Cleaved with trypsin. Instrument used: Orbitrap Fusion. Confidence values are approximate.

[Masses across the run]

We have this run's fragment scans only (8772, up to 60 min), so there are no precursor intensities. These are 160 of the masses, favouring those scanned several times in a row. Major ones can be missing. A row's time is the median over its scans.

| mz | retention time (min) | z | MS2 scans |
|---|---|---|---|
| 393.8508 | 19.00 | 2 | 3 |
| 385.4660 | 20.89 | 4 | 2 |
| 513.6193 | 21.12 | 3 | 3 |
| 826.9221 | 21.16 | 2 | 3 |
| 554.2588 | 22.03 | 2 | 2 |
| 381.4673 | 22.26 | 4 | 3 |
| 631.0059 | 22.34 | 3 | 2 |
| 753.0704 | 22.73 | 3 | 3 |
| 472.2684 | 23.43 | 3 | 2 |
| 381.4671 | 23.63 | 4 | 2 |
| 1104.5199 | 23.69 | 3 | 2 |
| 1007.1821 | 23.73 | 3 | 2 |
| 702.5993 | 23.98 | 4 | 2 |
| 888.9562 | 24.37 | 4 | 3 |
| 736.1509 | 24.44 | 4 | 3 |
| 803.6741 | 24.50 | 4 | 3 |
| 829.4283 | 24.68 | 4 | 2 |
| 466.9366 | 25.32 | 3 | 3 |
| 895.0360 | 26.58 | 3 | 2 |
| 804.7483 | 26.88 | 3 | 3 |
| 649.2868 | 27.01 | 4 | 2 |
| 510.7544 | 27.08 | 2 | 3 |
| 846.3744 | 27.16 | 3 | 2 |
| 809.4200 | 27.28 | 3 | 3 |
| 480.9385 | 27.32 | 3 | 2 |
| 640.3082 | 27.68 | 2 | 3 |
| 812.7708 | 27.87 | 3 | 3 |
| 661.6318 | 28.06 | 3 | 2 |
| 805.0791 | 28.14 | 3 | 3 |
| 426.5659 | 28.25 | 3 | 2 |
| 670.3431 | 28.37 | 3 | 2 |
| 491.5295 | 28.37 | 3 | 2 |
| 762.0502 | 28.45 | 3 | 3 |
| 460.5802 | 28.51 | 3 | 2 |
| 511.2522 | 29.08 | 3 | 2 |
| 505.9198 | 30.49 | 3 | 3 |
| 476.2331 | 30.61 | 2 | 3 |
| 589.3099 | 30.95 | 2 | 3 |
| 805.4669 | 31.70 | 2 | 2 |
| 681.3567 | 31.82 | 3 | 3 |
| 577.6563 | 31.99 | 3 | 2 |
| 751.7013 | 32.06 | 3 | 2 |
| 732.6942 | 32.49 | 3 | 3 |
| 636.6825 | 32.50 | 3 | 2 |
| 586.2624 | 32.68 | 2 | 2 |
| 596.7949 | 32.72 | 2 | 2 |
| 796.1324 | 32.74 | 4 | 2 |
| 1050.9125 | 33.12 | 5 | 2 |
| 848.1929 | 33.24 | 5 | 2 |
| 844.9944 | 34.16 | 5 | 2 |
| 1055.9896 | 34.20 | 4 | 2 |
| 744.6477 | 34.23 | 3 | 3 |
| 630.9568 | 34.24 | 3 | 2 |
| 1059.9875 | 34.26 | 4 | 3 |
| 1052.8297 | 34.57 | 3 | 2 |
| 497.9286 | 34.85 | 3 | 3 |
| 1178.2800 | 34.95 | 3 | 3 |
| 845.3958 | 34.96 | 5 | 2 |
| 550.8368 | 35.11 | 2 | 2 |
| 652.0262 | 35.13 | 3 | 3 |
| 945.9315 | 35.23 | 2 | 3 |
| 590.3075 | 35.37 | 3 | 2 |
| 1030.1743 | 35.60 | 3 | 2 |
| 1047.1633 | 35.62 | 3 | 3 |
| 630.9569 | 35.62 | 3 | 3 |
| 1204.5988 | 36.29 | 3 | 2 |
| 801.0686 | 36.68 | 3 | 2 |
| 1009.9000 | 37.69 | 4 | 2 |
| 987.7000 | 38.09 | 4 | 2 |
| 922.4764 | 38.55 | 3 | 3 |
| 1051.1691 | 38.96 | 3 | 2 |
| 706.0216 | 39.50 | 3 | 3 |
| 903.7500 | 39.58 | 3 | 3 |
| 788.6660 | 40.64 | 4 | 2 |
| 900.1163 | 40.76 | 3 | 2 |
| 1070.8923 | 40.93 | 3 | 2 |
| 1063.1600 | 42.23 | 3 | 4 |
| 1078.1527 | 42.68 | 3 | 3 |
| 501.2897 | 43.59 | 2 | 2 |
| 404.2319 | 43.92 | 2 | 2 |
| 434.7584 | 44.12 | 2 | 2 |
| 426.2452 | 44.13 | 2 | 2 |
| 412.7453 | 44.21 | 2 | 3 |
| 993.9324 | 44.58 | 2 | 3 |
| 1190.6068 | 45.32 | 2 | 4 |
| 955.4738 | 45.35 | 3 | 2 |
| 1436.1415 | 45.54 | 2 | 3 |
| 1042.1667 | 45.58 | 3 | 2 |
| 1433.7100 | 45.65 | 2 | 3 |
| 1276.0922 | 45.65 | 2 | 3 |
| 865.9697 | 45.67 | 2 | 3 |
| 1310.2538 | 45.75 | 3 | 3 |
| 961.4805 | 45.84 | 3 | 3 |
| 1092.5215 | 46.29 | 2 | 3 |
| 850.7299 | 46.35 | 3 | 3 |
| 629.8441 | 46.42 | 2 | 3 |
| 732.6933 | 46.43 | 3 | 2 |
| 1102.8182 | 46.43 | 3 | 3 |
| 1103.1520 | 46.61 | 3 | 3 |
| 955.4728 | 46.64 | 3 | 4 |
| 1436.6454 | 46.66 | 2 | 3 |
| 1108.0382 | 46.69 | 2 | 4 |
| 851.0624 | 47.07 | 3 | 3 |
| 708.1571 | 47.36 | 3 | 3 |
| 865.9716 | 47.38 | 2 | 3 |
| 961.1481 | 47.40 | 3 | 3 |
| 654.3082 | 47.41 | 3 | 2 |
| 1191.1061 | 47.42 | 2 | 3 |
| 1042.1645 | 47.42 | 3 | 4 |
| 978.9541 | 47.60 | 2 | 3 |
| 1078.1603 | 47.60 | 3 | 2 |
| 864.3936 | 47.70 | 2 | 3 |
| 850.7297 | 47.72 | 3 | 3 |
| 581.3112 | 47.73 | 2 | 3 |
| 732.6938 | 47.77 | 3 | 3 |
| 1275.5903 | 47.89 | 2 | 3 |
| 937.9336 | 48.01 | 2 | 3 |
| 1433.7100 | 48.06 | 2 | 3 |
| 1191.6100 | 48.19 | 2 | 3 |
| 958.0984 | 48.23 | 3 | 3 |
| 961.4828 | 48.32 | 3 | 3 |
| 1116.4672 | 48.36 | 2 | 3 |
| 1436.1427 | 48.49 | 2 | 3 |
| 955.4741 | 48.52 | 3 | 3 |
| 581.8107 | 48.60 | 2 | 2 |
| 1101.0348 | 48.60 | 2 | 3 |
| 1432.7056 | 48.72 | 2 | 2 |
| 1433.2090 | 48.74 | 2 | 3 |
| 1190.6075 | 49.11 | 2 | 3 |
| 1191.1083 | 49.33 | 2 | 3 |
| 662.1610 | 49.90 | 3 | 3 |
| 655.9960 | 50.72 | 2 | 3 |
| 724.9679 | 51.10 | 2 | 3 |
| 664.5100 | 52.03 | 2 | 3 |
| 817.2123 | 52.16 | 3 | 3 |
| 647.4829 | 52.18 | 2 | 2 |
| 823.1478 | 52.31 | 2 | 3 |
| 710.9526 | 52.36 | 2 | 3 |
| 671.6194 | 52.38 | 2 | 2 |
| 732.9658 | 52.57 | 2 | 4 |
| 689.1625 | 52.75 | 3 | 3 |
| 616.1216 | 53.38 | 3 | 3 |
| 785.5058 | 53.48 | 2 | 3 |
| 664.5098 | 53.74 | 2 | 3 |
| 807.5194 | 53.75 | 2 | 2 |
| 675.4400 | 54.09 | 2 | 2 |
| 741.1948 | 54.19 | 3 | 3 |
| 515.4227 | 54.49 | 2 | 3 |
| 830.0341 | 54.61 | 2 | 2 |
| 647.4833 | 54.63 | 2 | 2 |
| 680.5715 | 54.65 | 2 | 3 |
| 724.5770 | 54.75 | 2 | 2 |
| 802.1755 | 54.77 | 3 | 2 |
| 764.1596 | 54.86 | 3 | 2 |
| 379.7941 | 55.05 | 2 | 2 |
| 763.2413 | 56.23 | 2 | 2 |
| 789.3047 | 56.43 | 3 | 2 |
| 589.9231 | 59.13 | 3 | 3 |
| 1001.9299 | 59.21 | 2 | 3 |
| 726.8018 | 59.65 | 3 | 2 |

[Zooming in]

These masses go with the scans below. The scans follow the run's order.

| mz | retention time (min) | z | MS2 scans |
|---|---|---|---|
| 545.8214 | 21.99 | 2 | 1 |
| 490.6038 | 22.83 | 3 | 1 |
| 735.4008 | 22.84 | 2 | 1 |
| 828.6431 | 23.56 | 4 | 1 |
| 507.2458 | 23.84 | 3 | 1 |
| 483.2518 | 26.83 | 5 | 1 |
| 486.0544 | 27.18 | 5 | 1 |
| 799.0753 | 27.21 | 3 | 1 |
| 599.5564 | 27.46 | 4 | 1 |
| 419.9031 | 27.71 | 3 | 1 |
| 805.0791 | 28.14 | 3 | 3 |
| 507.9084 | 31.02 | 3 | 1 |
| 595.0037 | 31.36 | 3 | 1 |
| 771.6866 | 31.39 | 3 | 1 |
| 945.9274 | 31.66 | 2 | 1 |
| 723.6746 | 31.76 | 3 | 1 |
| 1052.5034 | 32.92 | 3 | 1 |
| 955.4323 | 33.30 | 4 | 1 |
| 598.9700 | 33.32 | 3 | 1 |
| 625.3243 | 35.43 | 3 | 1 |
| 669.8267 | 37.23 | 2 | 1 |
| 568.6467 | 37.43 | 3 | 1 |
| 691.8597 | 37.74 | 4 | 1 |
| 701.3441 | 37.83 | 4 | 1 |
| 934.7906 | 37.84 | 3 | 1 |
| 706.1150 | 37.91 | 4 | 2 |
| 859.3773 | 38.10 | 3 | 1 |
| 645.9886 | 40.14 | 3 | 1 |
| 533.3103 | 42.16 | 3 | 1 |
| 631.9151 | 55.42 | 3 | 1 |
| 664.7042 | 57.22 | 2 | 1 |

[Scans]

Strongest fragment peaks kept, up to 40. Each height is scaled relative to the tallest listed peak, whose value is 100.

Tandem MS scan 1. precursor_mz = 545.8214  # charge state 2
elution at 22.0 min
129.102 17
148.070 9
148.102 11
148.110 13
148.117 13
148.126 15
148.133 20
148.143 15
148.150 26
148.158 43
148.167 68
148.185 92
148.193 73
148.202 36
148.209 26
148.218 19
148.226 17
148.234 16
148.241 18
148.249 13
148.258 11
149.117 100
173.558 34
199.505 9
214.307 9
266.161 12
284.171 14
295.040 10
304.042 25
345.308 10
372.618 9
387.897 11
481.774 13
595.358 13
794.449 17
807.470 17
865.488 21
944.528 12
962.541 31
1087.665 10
Peak labels: 962.541 = y9, 865.488 = y8, 794.449 = y7, 129.102 = y1-H2O, 807.470 = b8, 284.171 = y2, 481.774 = y9++, 595.358 = y5, 266.161 = y2-H2O, 944.528 = b9
ID: KPAAQPTLHK, probability 90%

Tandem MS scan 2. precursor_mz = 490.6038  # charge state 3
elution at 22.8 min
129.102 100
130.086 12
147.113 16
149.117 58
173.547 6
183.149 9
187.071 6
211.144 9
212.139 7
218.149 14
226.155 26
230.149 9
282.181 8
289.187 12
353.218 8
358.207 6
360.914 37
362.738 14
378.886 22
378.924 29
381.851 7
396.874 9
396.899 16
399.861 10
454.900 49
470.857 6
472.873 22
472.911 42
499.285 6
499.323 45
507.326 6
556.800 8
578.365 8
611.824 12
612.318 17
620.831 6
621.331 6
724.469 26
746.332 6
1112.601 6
Peak labels: 129.102 = y1-H2O, 499.323 = y5, 724.469 = y7, 612.318 = y12-NH3++, 147.113 = y1, 362.738 = y7++, 218.149 = y2, 130.086 = y1-NH3, 289.187 = y3, 611.824 = y12-H2O++, 230.149 = b2, 556.800 = y11++, 578.365 = internal PKPLAA, 282.181 = internal PLA, 353.218 = internal PLAA, 212.139 = b2-H2O, 358.207 = b3, 499.285 = y10++, 1112.601 = y11, 621.331 = y12++ 13C, 620.831 = y12++, 746.332 = b7, 507.326 = internal PKPLA
ID: TKQDSGEPKPLAAK, probability 99%

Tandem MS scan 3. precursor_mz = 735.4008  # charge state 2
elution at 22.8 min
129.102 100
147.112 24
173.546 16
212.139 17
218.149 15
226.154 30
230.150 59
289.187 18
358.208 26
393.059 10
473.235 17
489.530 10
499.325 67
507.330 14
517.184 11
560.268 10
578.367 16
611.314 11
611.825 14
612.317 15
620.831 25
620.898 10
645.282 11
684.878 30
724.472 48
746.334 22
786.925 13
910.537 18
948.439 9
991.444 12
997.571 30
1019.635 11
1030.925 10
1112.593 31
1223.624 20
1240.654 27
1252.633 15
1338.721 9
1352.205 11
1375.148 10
Same neutral mass as scan 2, in a different charge state and at about the same time. Shared peaks include scan 2's b7, y1, y2, y3, y5, y7, y11 and y12++.
Peak labels: 129.102 = y1-H2O, 499.325 = y5, 230.150 = b2, 724.472 = y7, 1112.593 = y11, 684.878 = y13++, 226.154 = internal PK, 997.571 = y10, 1240.654 = y12, 358.208 = b3, 620.831 = y12++, 147.112 = y1, 746.334 = b7, 1223.624 = y12-NH3, 289.187 = y3, 910.537 = y9, 473.235 = b4, 212.139 = b2-H2O, 578.367 = internal PKPLAA, 218.149 = y2, 612.317 = y12-NH3++, 611.825 = y12-H2O++, 507.330 = internal PKPLA, 560.268 = b5
ID: TKQDSGEPKPLAAK, probability 99%

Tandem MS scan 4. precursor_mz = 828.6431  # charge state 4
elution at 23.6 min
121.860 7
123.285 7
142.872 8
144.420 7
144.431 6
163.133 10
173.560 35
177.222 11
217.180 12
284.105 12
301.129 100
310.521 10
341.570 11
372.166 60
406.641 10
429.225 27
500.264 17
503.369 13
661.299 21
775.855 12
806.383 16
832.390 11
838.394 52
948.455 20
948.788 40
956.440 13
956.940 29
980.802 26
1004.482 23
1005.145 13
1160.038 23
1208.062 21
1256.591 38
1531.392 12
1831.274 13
Peak labels: 301.129 = b2, 372.166 = b3, 948.788 = y26+++ 13C, 1256.591 = y23++, 956.940 = y17++ 13C, 429.225 = internal PPPH, 980.802 = y27+++, 1004.482 = y28+++, 661.299 = y7, 1208.062 = y22++, 948.455 = y26+++, 500.264 = internal PPPAH, 956.440 = y17++
ID: YHAPPPHPPPAHTPHQHHQQQMVSGGNNGR, probability 60%

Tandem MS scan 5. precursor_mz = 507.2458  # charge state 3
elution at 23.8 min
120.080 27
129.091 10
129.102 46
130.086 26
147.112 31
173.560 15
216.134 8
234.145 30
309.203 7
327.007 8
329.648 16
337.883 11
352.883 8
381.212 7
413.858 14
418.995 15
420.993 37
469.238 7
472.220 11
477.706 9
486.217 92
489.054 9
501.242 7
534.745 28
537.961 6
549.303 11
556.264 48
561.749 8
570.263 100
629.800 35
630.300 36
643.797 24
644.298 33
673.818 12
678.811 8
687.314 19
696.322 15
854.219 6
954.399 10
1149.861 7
Peak labels: 570.263 = b10++, 486.217 = b8++, 129.102 = y1-H2O, 644.298 = b11++ 13C, 147.112 = y1, 234.145 = y2, 534.745 = b9++, 120.080 = F immonium, 130.086 = y1-NH3, 643.797 = b11++, 687.314 = b12++, 329.648 = b5++, 549.303 = y5, 954.399 = b8-NH3, 477.706 = b8-NH3++, 216.134 = y2-H2O, 561.749 = b10-NH3++, 381.212 = y3, 501.242 = parent-H2O+++
ID: DRDRDQANPAFSK, probability 99%

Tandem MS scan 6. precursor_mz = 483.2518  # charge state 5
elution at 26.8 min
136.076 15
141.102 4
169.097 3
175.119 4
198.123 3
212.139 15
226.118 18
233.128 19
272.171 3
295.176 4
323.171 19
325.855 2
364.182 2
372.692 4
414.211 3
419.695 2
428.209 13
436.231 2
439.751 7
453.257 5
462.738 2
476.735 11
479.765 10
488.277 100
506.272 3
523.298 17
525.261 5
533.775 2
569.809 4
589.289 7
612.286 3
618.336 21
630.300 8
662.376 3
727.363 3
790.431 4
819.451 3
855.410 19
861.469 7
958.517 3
Peak labels: 488.277 = y9++, 618.336 = y11++, 323.171 = internal PQP, 855.410 = b7, 226.118 = internal PQ, 523.298 = y5, 136.076 = Y immonium, 428.209 = b7++, 476.735 = b8++, 479.765 = y9-NH3++, 630.300 = b5, 861.469 = y8-NH3, 439.751 = y8++, 589.289 = b10++, 525.261 = b9++, 453.257 = internal PAQR, 141.102 = internal PA-CO, 569.809 = y10++, 790.431 = y7-NH3, 175.119 = y1, 169.097 = internal PA, 198.123 = internal PQ-CO, 958.517 = y9-NH3, 662.376 = y6-NH3, 272.171 = y2, 612.286 = b5-H2O, 506.272 = y5-NH3, 419.695 = b7-NH3++, 364.182 = b6++, 325.855 = y9+++
ID: KHNSYPQPPQPYPAQRPPGPR, probability 99%

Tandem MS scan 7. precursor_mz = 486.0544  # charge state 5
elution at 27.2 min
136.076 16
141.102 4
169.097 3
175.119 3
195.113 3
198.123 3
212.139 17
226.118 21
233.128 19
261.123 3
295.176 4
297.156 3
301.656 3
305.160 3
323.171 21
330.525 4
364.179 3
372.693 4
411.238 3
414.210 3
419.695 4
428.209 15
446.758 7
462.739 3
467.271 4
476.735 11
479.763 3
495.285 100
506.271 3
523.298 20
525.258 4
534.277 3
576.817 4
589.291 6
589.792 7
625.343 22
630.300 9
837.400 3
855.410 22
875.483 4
Against scan 6, the neutral mass is about 14.01 Da heavier. Shared peaks include that scan's b6++, b7, b7++, b8++, b9++, b10++, y1 and y5. Shifted by that mass, divided by the ion's charge: that scan's y8++ to 446.758, y9++ to 495.285, y9+++ to 330.525, y10++ to 576.817, y11++ to 625.343.
Peak labels: 495.285 = y9++, 855.410 = b7, 625.343 = y11++, 226.118 = internal PQ, 323.171 = internal PQP, 523.298 = y5, 233.128 = internal YP-CO, 136.076 = Y immonium, 428.209 = b7++, 476.735 = b8++, 630.300 = b5, 446.758 = y8++, 589.792 = b10++ 13C, 589.291 = b10++, 419.695 = b7-NH3++, 467.271 = internal PAQR(me), 525.258 = b9++, 141.102 = internal PA-CO, 330.525 = y9+++, 576.817 = y10++, 875.483 = y8-NH3, 411.238 = y7++, 175.119 = y1, 297.156 = internal PAQ, 169.097 = internal PA, 198.123 = internal PQ-CO, 837.400 = b7-H2O, 195.113 = internal PP, 261.123 = internal YP, 506.271 = y5-NH3, 364.179 = b6++
ID: KHNSYPQPPQPYPAQR(me)PPGPR, probability 85%

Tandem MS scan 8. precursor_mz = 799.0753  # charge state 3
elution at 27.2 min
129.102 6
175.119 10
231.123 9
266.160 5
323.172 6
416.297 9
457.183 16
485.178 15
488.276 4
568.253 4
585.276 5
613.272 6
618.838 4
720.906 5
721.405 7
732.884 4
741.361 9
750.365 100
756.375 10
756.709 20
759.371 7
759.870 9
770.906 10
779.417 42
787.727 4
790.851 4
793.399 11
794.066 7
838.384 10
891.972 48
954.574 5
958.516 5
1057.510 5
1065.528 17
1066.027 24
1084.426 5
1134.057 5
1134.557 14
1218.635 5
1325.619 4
Peak labels: 891.972 = y16++, 779.417 = y14++, 1066.027 = y19++ 13C, 756.709 = y20+++ 13C, 1065.528 = y19++, 485.178 = internal HN(-nh3)SY, 793.399 = parent-NH3+++, 770.906 = y14-NH3++, 756.375 = y20+++, 175.119 = y1, 838.384 = b7, 323.172 = internal PQP, 613.272 = b5, 266.160 = b2, 958.516 = y9-NH3, 1218.635 = y11-NH3, 1134.057 = y20++, 585.276 = a5, 488.276 = y9++
ID: KHN(-nh3)SYPQPPQPYPAQRPPGPR, probability 40%

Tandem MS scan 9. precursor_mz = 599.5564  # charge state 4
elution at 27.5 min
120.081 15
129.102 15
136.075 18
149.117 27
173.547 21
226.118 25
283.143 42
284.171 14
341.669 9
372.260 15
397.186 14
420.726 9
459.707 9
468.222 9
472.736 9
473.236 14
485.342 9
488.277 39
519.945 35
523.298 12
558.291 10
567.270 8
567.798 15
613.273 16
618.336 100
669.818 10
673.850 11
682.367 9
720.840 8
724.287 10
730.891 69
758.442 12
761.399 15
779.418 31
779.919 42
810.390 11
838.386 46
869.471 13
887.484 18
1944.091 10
Peak labels: 618.336 = y11++, 730.891 = y13++, 838.386 = b7, 779.919 = y14++ 13C, 488.277 = y9++, 519.945 = y14+++, 779.418 = y14++, 226.118 = internal PQ, 136.075 = Y immonium, 613.273 = b5, 523.298 = y5, 673.850 = y12-NH3++, 810.390 = a7, 459.707 = b8-NH3++, 682.367 = y12++, 468.222 = b8++
ID: KHN(-nh3)SYPQPPQPYPAQRPPGPR, probability 30%; else KHNSYPQ(-nh3)PPQPYPAQRPPGPR, probability 5%

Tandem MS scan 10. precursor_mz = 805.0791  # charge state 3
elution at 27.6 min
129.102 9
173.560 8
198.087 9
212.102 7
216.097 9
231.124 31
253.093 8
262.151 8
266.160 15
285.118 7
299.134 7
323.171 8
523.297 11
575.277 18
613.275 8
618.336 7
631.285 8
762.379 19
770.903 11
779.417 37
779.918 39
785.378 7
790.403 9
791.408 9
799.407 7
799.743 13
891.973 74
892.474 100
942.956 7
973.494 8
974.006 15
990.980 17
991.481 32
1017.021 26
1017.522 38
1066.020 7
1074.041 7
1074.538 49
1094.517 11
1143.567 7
Against scan 6, the neutral mass is about 0.99 Da heavier. Recurring here: that scan's y5 and y11++. Moved by the same mass: that scan's b5 to 631.285.
Peak labels: 892.474 = y16++ 13C, 891.973 = y16++, 1074.538 = y19++, 779.918 = y14++ 13C, 1017.522 = y18++ 13C, 779.417 = y14++, 1017.021 = y18++, 762.379 = y20+++, 266.160 = b2, 799.743 = parent-NH3+++ 13C, 770.903 = y14-NH3++, 523.297 = y5, 631.285 = b5, 262.151 = y5++, 973.494 = y17++, 323.171 = internal PQP, 613.275 = b5-H2O, 1066.020 = y19-NH3++, 799.407 = parent-NH3+++, 618.336 = y11++
ID: KHN(deam)SYPQPPQPYPAQRPPGPR, probability 85%

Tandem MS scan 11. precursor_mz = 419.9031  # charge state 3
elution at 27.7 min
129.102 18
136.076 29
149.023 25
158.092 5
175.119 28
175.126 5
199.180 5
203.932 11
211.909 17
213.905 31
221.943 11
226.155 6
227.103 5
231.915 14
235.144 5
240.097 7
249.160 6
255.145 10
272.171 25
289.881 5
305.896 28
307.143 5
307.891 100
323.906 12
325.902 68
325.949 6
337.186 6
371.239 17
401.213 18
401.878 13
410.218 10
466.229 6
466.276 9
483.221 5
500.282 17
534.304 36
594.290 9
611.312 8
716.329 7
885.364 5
Peak labels: 534.304 = y4, 136.076 = Y immonium, 175.119 = y1, 272.171 = y2, 371.239 = y3, 255.145 = y2-NH3, 594.290 = b5-NH3, 611.312 = b5, 226.155 = b2, 337.186 = b3-H2O, 466.229 = b4-NH3, 158.092 = y1-NH3, 483.221 = internal PEQQ
ID: KPEQQLYVPR, probability 99%

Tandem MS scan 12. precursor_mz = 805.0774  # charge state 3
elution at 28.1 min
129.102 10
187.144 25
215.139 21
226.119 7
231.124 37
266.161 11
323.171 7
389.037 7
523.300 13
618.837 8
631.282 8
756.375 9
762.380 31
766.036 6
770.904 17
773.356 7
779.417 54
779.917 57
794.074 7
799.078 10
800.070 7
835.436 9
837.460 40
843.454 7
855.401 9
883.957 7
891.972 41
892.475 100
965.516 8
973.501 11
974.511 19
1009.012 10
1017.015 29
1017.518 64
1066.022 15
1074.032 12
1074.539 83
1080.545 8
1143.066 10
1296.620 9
The same precursor as scan 10. Recurring here: that scan's b5, y5, y14++, y16++, y17++, y18++, y19++ and y20+++.
Peak labels: 1074.539 = y19++, 1017.518 = y18++ 13C, 779.917 = y14++ 13C, 779.417 = y14++, 891.972 = y16++, 762.380 = y20+++, 1017.015 = y18++, 770.904 = y14-NH3++, 1066.022 = y19-NH3++, 523.300 = y5, 973.501 = y17++, 266.161 = b2, 799.078 = parent-H2O+++, 1143.066 = y20++, 631.282 = b5, 323.171 = internal PQP, 843.454 = y15++
ID: KHN(deam)SYPQPPQPYPAQRPPGPR, probability 90%

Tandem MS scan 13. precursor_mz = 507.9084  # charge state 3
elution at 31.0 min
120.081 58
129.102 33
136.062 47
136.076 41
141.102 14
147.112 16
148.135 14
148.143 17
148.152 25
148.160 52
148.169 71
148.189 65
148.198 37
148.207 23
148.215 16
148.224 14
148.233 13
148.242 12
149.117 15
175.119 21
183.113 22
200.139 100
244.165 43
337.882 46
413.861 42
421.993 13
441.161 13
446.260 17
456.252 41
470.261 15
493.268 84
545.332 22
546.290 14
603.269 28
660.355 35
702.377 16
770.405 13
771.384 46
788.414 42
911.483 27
Peak labels: 120.081 = F immonium, 244.165 = y2, 136.076 = Y immonium, 129.102 = y1-H2O, 603.269 = b6, 147.112 = y1, 470.261 = y4
ID: HGFFGGAQYSPEPK, probability 90%

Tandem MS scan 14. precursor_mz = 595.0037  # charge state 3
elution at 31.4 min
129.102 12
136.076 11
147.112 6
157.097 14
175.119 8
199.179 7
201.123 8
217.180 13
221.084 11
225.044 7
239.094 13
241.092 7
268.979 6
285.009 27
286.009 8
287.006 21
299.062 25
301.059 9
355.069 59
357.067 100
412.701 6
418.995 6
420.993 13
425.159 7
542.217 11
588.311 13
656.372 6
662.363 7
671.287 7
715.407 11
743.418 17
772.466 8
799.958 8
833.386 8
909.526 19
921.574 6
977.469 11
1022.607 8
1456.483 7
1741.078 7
Peak labels: 909.526 = y8, 743.418 = y14++, 157.097 = a2, 175.119 = y1, 1022.607 = y9, 799.958 = y15++, 772.466 = y7
ID: SPLGPTAHIHSGILQVR, probability 90%

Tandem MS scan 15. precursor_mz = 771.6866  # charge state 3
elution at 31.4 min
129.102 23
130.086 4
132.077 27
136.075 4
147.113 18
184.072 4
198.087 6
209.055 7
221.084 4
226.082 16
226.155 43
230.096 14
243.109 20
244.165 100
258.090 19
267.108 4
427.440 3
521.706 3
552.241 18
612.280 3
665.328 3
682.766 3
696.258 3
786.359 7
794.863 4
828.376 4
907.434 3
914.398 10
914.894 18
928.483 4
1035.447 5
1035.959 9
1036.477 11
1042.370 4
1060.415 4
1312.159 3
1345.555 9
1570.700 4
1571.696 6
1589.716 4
Peak labels: 244.165 = y2, 226.155 = y2-H2O, 129.102 = y1-H2O, 243.109 = b2, 258.090 = internal PC(cam), 147.113 = y1, 226.082 = b2-NH3, 230.096 = internal PC(cam)-CO, 1571.696 = y13-NH3, 1035.447 = b17++, 267.108 = internal HE, 130.086 = y1-NH3, 794.863 = y13++, 1570.700 = y13-H2O, 136.075 = Y immonium, 612.280 = internal PKPEC(cam), 907.434 = y15++
ID: NQPC(cam)PKPEC(cam)MYLHELGDPK, probability 90%

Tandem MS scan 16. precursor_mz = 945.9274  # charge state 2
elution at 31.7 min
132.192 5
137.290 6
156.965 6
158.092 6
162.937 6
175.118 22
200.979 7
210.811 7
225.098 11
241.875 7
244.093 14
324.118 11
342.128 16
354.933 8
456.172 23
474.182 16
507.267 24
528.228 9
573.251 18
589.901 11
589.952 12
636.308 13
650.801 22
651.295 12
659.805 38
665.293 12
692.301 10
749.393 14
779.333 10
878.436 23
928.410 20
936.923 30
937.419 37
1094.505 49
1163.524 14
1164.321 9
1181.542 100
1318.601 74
Peak labels: 1181.542 = y10, 1318.601 = y11, 1094.505 = y9, 659.805 = y11++, 937.419 = parent-NH3++, 936.923 = parent-H2O++, 507.267 = y4, 456.172 = b4-H2O, 878.436 = y7, 175.118 = y1, 650.801 = y11-H2O++, 573.251 = b5, 474.182 = b4, 342.128 = b3-H2O, 244.093 = internal EN, 1163.524 = y10-H2O, 749.393 = y6, 636.308 = y5, 651.295 = y11-NH3++, 225.098 = internal HS, 692.301 = b6-H2O, 779.333 = b7-H2O, 158.092 = y1-NH3
ID: ETENVHSSEEIENAFR, probability 99%

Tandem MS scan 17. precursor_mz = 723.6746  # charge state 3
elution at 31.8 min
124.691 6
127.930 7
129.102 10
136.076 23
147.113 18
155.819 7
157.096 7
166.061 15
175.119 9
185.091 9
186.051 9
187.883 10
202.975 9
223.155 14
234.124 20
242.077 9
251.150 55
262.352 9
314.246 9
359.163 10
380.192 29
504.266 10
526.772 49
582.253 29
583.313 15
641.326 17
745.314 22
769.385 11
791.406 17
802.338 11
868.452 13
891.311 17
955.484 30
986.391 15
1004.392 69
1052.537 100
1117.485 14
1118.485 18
Peak labels: 1052.537 = y9, 1004.392 = b9, 251.150 = b2, 526.772 = y9++, 955.484 = y8, 380.192 = b3, 582.253 = b5, 136.076 = Y immonium, 745.314 = b6, 147.113 = y1, 1118.485 = b10 13C, 641.326 = y5, 583.313 = y10++, 986.391 = b9-H2O, 1117.485 = b10, 223.155 = a2, 868.452 = y7, 802.338 = b7, 769.385 = y6, 504.266 = y4, 129.102 = y1-H2O, 185.091 = internal PS, 157.096 = internal PS-CO
ID: LHESDYGSDLPSVQHELDK, probability 99%

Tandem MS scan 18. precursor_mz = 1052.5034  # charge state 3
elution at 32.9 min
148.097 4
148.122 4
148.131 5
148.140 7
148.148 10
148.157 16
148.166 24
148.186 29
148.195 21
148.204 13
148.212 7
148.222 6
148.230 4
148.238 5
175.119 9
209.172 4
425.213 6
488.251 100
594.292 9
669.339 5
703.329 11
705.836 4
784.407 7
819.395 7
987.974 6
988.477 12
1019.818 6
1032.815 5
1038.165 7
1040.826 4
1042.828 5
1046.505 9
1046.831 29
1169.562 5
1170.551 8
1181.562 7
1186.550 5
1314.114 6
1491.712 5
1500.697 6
Peak labels: 488.251 = y9++, 1046.831 = parent-NH3+++, 988.477 = y18++ 13C, 703.329 = y13++, 1046.505 = parent-H2O+++, 175.119 = y1, 594.292 = y11++, 1170.551 = y11-NH3, 784.407 = b10, 1181.562 = b14, 987.974 = y18++, 425.213 = b6-H2O, 1186.550 = y22++, 1169.562 = y11-H2O
ID: VGGTGAAGGRPGNEPMLVEMSPDGSSLENGRR, probability 60%

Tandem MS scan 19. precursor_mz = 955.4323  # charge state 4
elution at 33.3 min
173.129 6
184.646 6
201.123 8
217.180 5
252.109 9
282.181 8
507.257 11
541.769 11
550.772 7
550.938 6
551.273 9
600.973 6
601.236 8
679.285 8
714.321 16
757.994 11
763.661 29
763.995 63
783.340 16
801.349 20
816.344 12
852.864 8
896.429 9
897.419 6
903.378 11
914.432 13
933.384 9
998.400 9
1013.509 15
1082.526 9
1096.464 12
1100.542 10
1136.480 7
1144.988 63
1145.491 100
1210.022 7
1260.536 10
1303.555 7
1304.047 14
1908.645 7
Peak labels: 1145.491 = y21++ 13C, 1144.988 = y21++, 763.995 = y21+++ 13C, 763.661 = y21+++, 801.349 = b7, 714.321 = b6, 783.340 = b7-H2O, 1013.509 = b9, 1304.047 = y24++ 13C, 914.432 = b8, 816.344 = y6, 1096.464 = y20++, 507.257 = b9++, 903.378 = y7, 541.769 = b10-H2O++, 1100.542 = b10, 896.429 = b8-H2O, 998.400 = y18++, 551.273 = b10++ 13C, 252.109 = b2, 1082.526 = b10-H2O, 852.864 = y16++, 201.123 = internal LS, 601.236 = b5, 550.772 = b10++, 1136.480 = y21-NH3++, 1303.555 = y24++, 897.419 = b8-NH3, 173.129 = internal LS-CO
ID: NHGEYLSLVSLSTEPPVMC(cam)HGGGPSTAHSH(ox)EQC(cam)AR, probability 65%; else NHGEYLSLVSLSTEPPVM(ox)C(cam)HGGGPSTAHSHEQC(cam)AR, probability 20%

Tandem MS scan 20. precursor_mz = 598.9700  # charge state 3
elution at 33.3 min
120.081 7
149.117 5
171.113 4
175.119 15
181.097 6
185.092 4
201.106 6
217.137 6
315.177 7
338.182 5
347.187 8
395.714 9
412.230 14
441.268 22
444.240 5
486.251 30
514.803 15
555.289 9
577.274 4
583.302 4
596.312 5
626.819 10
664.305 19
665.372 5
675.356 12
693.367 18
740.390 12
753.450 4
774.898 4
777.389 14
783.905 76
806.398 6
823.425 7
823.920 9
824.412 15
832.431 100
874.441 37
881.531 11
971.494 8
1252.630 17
Peak labels: 832.431 = y15++, 783.905 = y14++, 874.441 = y7, 486.251 = y8++, 664.305 = y5, 1252.630 = y11, 824.412 = b8, 175.119 = y1, 412.230 = internal PSAR, 777.389 = y6, 740.390 = y13++, 626.819 = y11++, 555.289 = y15+++, 823.920 = y15-NH3++, 971.494 = y8, 823.425 = y15-H2O++, 315.177 = internal SAR, 806.398 = b8-H2O, 201.106 = a2, 774.898 = y14-H2O++, 185.092 = internal PS, 577.274 = y4
ID: MPSARPPSPPLSSWER, probability 99%

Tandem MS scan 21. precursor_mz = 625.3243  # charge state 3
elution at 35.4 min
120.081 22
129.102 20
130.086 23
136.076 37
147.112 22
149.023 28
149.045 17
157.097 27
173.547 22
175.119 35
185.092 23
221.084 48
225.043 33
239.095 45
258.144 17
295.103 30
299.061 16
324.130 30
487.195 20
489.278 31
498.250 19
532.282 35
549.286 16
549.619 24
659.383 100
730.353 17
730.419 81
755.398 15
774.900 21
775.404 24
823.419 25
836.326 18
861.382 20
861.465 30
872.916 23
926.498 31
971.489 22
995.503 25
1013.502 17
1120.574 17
Peak labels: 659.383 = y6, 730.419 = y7, 175.119 = y1, 489.278 = y4, 861.465 = y8, 157.097 = a2, 185.092 = b2, 120.081 = F immonium, 498.250 = b10-H2O++, 1013.502 = b10, 1120.574 = y11, 258.144 = internal VSA
ID: SPVFSHVSATMAGLNTVR, probability 90%

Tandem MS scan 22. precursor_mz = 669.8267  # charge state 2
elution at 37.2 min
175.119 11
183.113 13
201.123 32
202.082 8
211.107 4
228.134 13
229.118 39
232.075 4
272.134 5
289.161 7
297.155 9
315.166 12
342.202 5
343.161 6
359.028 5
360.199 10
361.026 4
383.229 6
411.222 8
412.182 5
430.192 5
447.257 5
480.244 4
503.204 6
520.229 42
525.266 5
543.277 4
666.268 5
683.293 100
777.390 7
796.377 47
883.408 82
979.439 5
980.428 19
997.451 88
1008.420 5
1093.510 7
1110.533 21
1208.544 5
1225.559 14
Peak labels: 683.293 = y5, 997.451 = y8, 883.408 = y7, 796.377 = y6, 520.229 = y4, 229.118 = b2, 201.123 = a2, 1110.533 = y9, 980.428 = y8-NH3, 1225.559 = y10, 228.134 = internal IN, 315.166 = internal INS, 175.119 = y1, 360.199 = y3, 297.155 = internal INS-H2O, 202.082 = internal NS, 1093.510 = y9-NH3, 289.161 = y2, 503.204 = y4-NH3, 343.161 = internal DIN, 430.192 = internal DINS, 666.268 = y5-NH3, 1208.544 = y10-NH3, 342.202 = b3, 272.134 = y2-NH3, 525.266 = b5-H2O, 211.107 = b2-H2O, 543.277 = b5, 232.075 = internal C(cam)A
ID: LDINSLYC(cam)ANR, probability 99%

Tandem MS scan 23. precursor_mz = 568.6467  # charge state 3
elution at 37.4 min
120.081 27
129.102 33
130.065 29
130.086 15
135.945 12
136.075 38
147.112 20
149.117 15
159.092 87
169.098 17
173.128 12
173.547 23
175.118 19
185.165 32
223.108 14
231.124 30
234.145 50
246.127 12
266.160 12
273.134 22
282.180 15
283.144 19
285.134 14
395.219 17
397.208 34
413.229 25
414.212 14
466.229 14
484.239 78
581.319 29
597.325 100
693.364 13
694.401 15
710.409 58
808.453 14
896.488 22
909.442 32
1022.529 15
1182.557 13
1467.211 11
Peak labels: 597.325 = y5, 159.092 = W immonium, 484.239 = y4, 710.409 = y6, 234.145 = y2, 136.075 = Y immonium, 397.208 = y3, 129.102 = y1-H2O, 581.319 = b5, 120.081 = F immonium, 413.229 = b3, 896.488 = y7, 147.112 = y1, 395.219 = b3-H2O, 169.098 = internal PA, 694.401 = b6, 282.180 = internal PAI, 130.086 = y1-NH3, 808.453 = b7, 466.229 = y4-H2O, 285.134 = internal HF, 414.212 = internal INW, 266.160 = b2
ID: KHFPAINWLISYSK, probability 99%

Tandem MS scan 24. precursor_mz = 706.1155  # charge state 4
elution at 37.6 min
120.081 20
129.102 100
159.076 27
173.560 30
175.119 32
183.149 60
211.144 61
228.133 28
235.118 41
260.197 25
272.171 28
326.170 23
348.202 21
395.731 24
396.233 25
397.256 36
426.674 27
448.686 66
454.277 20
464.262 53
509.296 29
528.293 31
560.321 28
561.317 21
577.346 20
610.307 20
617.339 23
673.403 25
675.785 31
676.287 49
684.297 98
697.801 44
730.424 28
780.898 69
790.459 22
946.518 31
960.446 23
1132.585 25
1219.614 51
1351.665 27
Peak labels: 129.102 = y1-H2O, 780.898 = y12++, 464.262 = b4, 1219.614 = y9, 397.256 = y3, 946.518 = y7, 509.296 = b9++, 560.321 = y4, 260.197 = y2, 673.403 = y5, 1132.585 = y8, 395.731 = b7++, 326.170 = internal DPL, 790.459 = b7, 561.317 = internal PHLVN, 348.202 = internal PHL, 577.346 = b5, 610.307 = y9++
ID: KTPHLVNLNEDPLMSE(cam)C(cam)LLYHIK, probability 55%; else KTPHLVNLNEDPLMSEC(cam)LLYH(cam)IK, probability 20%

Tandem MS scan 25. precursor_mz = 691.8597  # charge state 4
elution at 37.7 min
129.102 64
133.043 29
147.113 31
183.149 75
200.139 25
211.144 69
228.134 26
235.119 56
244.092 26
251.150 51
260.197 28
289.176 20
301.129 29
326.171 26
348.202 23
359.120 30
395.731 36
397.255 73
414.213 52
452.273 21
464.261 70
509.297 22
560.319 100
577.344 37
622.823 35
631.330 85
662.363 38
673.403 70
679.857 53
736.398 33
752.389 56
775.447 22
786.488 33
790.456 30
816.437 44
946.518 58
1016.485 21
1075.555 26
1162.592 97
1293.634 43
Peak labels: 560.319 = y4, 1162.592 = y9, 631.330 = b11++, 183.149 = internal PL-CO, 397.255 = y3, 673.403 = y5, 464.261 = b4, 211.144 = internal PL, 129.102 = y1-H2O, 946.518 = y7, 752.389 = y12++, 235.119 = internal PH, 679.857 = b12++, 414.213 = internal LYH, 251.150 = internal HL, 1293.634 = y10, 577.344 = b5, 395.731 = b7++, 622.823 = b11-NH3++, 736.398 = b13++, 786.488 = y6, 147.113 = y1, 359.120 = internal NED, 790.456 = b7, 133.043 = C(cam) immonium, 301.129 = internal YH, 260.197 = y2, 244.092 = internal NE, 326.171 = internal DPL, 228.134 = internal NL, 1075.555 = y8, 200.139 = internal NL-CO, 348.202 = internal PHL, 509.297 = b9++, 452.273 = b8++, 289.176 = b5++
ID: KTPHLVNLNEDPLMSEC(cam)LLYHIK, probability 99%

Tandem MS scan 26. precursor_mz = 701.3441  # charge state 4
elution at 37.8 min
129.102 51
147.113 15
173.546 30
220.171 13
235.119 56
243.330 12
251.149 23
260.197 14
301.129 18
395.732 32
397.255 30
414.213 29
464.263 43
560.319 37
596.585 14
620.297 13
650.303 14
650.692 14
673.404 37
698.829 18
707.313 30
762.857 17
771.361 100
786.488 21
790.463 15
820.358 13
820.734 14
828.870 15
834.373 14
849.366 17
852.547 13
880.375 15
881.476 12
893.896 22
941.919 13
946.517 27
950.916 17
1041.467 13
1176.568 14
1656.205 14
Against scan 25, this peptide measures about 37.94 Da heavier. The peaks in common include that scan's b7++, y1, y2, y3, y4, y5, y6 and y7. Shifted by that mass, divided by the ion's charge: that scan's b11++ to 650.303, b12++ to 698.829.
Peak labels: 129.102 = y1-H2O, 464.263 = b4, 560.319 = y4, 673.404 = y5, 395.732 = b7++, 397.255 = y3, 414.213 = internal LYH, 946.517 = y7, 786.488 = y6, 698.829 = b12++, 790.463 = b7, 828.870 = y13++, 147.113 = y1, 260.197 = y2, 650.303 = b11++, 820.358 = y13-NH3++
ID: KTPHLVNLNEDPLMSEC(cam)LLYHIK + a calcium ion in place of two protons (+37.947 Da) (site open), probability 90%

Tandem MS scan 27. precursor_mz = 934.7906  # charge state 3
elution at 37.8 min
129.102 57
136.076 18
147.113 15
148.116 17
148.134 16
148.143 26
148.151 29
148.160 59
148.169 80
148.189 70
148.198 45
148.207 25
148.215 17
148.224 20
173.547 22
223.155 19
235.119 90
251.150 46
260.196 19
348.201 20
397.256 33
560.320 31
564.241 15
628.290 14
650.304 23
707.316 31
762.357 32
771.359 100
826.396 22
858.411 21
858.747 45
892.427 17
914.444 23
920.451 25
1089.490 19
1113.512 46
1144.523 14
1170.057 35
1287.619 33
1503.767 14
Peak labels: 771.359 = y12++, 129.102 = y1-H2O, 1113.512 = y8, 858.747 = y21+++ 13C, 1170.057 = y19++, 397.256 = y3, 762.357 = y12-H2O++, 560.320 = y4, 858.411 = y21+++, 348.201 = internal PHL, 260.196 = y2, 136.076 = Y immonium, 147.113 = y1
ID: KTPHLVNLNEDPLMSEC(cam)LLYHIK + a calcium ion in place of two protons (+37.947 Da) (site open), probability 40%

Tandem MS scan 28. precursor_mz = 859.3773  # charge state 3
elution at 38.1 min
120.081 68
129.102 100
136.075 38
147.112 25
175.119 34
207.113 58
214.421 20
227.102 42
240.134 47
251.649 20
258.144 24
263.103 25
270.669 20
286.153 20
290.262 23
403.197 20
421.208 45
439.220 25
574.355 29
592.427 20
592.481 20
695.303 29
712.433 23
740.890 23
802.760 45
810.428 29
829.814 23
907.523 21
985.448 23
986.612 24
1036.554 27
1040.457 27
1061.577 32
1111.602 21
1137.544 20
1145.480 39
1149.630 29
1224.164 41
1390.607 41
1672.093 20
Peak labels: 129.102 = y1-H2O, 120.081 = F immonium, 240.134 = b2-H2O, 421.208 = b3, 1145.480 = y9, 136.075 = Y immonium, 695.303 = y11++, 1040.457 = b8, 439.220 = y3, 147.112 = y1, 258.144 = b2, 985.448 = y8, 403.197 = b3-H2O
ID: EKYIEDFDFPFC(cam)DESSKYEK, probability 90%

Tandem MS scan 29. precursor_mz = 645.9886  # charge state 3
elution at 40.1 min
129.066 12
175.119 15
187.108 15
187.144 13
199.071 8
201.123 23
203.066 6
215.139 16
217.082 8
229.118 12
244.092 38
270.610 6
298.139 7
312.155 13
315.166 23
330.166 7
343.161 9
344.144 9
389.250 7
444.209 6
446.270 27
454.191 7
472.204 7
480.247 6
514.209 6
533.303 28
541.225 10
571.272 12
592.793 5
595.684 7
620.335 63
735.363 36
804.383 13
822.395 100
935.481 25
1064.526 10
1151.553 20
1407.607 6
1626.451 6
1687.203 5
Peak labels: 822.395 = y8, 620.335 = y6, 244.092 = b3, 735.363 = y7, 533.303 = y5, 446.270 = y4, 935.481 = y9, 201.123 = internal VT, 315.166 = a4, 1151.553 = y11, 215.139 = internal TL, 175.119 = y1, 187.144 = internal TL-CO, 804.383 = y8-H2O, 312.155 = internal EVT-H2O, 571.272 = b6, 229.118 = internal VE, 129.066 = b2, 1064.526 = y10, 344.144 = internal DVE, 343.161 = b4, 199.071 = internal SE-H2O, 217.082 = internal SE, 472.204 = b5, 389.250 = y3, 454.191 = b5-H2O, 330.166 = internal EVT, 444.209 = a5, 203.066 = internal SD
ID: GADVEVTLSEISDSSGTIR, probability 99%

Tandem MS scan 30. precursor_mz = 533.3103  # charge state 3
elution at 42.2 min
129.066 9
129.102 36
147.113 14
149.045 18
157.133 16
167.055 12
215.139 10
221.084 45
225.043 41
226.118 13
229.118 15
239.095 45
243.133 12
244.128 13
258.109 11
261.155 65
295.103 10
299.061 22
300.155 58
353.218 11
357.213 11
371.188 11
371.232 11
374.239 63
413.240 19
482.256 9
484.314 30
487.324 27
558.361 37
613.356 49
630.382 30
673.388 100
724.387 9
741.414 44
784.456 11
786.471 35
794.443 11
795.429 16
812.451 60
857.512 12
Peak labels: 673.388 = y6, 261.155 = y2, 374.239 = y3, 812.451 = b7, 300.155 = internal ALD, 613.356 = b5, 741.414 = b6, 558.361 = y5, 129.102 = y1-H2O, 786.471 = y7, 484.314 = b4, 487.324 = y4, 413.240 = internal LDAI, 795.429 = b7-NH3, 229.118 = internal LD, 147.113 = y1, 244.128 = y2-NH3, 857.512 = y8, 243.133 = internal LE, 784.456 = a7, 353.218 = b3-H2O, 258.109 = internal EQ, 794.443 = b7-H2O, 357.213 = y3-NH3, 371.232 = b3, 215.139 = internal LE-CO, 724.387 = b6-NH3
ID: KLEIEQALDAILNK, probability 99%

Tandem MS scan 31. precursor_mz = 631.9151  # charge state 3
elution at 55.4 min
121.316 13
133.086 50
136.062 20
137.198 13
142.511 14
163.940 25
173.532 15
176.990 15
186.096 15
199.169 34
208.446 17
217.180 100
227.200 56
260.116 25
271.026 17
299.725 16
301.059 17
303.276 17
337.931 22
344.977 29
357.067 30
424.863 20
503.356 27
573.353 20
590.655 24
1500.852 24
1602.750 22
Peak labels: no assignments
ID: none found

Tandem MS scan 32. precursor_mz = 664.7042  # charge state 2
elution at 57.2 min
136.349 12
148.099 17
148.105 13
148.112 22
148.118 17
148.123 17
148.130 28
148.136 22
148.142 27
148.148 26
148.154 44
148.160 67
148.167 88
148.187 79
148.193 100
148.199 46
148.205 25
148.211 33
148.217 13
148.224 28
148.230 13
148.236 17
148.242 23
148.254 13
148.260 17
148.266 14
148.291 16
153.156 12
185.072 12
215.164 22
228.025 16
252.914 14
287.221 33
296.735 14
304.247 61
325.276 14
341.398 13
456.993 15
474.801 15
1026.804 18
Peak labels: no assignments
ID: none found

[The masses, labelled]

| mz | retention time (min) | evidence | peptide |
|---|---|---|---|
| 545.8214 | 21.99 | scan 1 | KPAAQPTLHK |
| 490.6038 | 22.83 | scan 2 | TKQDSGEPKPLAAK |
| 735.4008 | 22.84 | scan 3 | TKQDSGEPKPLAAK |
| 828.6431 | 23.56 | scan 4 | YHAPPPHPPPAHTPHQHHQQQMVSGGNNGR (uncertain) |
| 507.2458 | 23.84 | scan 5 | DRDRDQANPAFSK |
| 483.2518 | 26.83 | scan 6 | KHNSYPQPPQPYPAQRPPGPR |
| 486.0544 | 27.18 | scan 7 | KHNSYPQPPQPYPAQR(me)PPGPR |
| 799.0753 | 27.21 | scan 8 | KHN(-nh3)SYPQPPQPYPAQRPPGPR (only a guess) |
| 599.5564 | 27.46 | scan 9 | KHN(-nh3)SYPQPPQPYPAQRPPGPR (only a guess) |
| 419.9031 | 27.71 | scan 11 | KPEQQLYVPR |
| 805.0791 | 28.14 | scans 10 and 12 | KHN(deam)SYPQPPQPYPAQRPPGPR |
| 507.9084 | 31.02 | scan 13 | HGFFGGAQYSPEPK |
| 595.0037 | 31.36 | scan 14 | SPLGPTAHIHSGILQVR |
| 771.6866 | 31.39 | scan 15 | NQPC(cam)PKPEC(cam)MYLHELGDPK |
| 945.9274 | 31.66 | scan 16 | ETENVHSSEEIENAFR |
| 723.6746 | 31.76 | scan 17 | LHESDYGSDLPSVQHELDK |
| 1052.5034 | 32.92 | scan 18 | VGGTGAAGGRPGNEPMLVEMSPDGSSLENGRR (uncertain) |
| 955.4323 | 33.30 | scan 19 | NHGEYLSLVSLSTEPPVMC(cam)HGGGPSTAHSH(ox)EQC(cam)AR (site uncertain) |
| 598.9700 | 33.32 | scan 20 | MPSARPPSPPLSSWER |
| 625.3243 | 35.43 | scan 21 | SPVFSHVSATMAGLNTVR |
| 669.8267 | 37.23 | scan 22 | LDINSLYC(cam)ANR |
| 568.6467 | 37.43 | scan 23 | KHFPAINWLISYSK |
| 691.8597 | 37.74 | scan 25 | KTPHLVNLNEDPLMSEC(cam)LLYHIK |
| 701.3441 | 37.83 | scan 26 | KTPHLVNLNEDPLMSEC(cam)LLYHIK, carrying a calcium ion in place of two protons (+37.947 Da) at an undetermined site |
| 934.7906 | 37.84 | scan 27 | KTPHLVNLNEDPLMSEC(cam)LLYHIK and a calcium ion in place of two protons (+37.947 Da), position not fixed by the fragments (only a guess) |
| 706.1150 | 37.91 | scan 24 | KTPHLVNLNEDPLMSE(cam)C(cam)LLYHIK (uncertain) |
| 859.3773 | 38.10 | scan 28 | EKYIEDFDFPFC(cam)DESSKYEK |
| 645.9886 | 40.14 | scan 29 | GADVEVTLSEISDSSGTIR |
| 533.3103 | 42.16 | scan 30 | KLEIEQALDAILNK |
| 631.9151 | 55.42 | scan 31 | no label |
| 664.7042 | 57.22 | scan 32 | no label |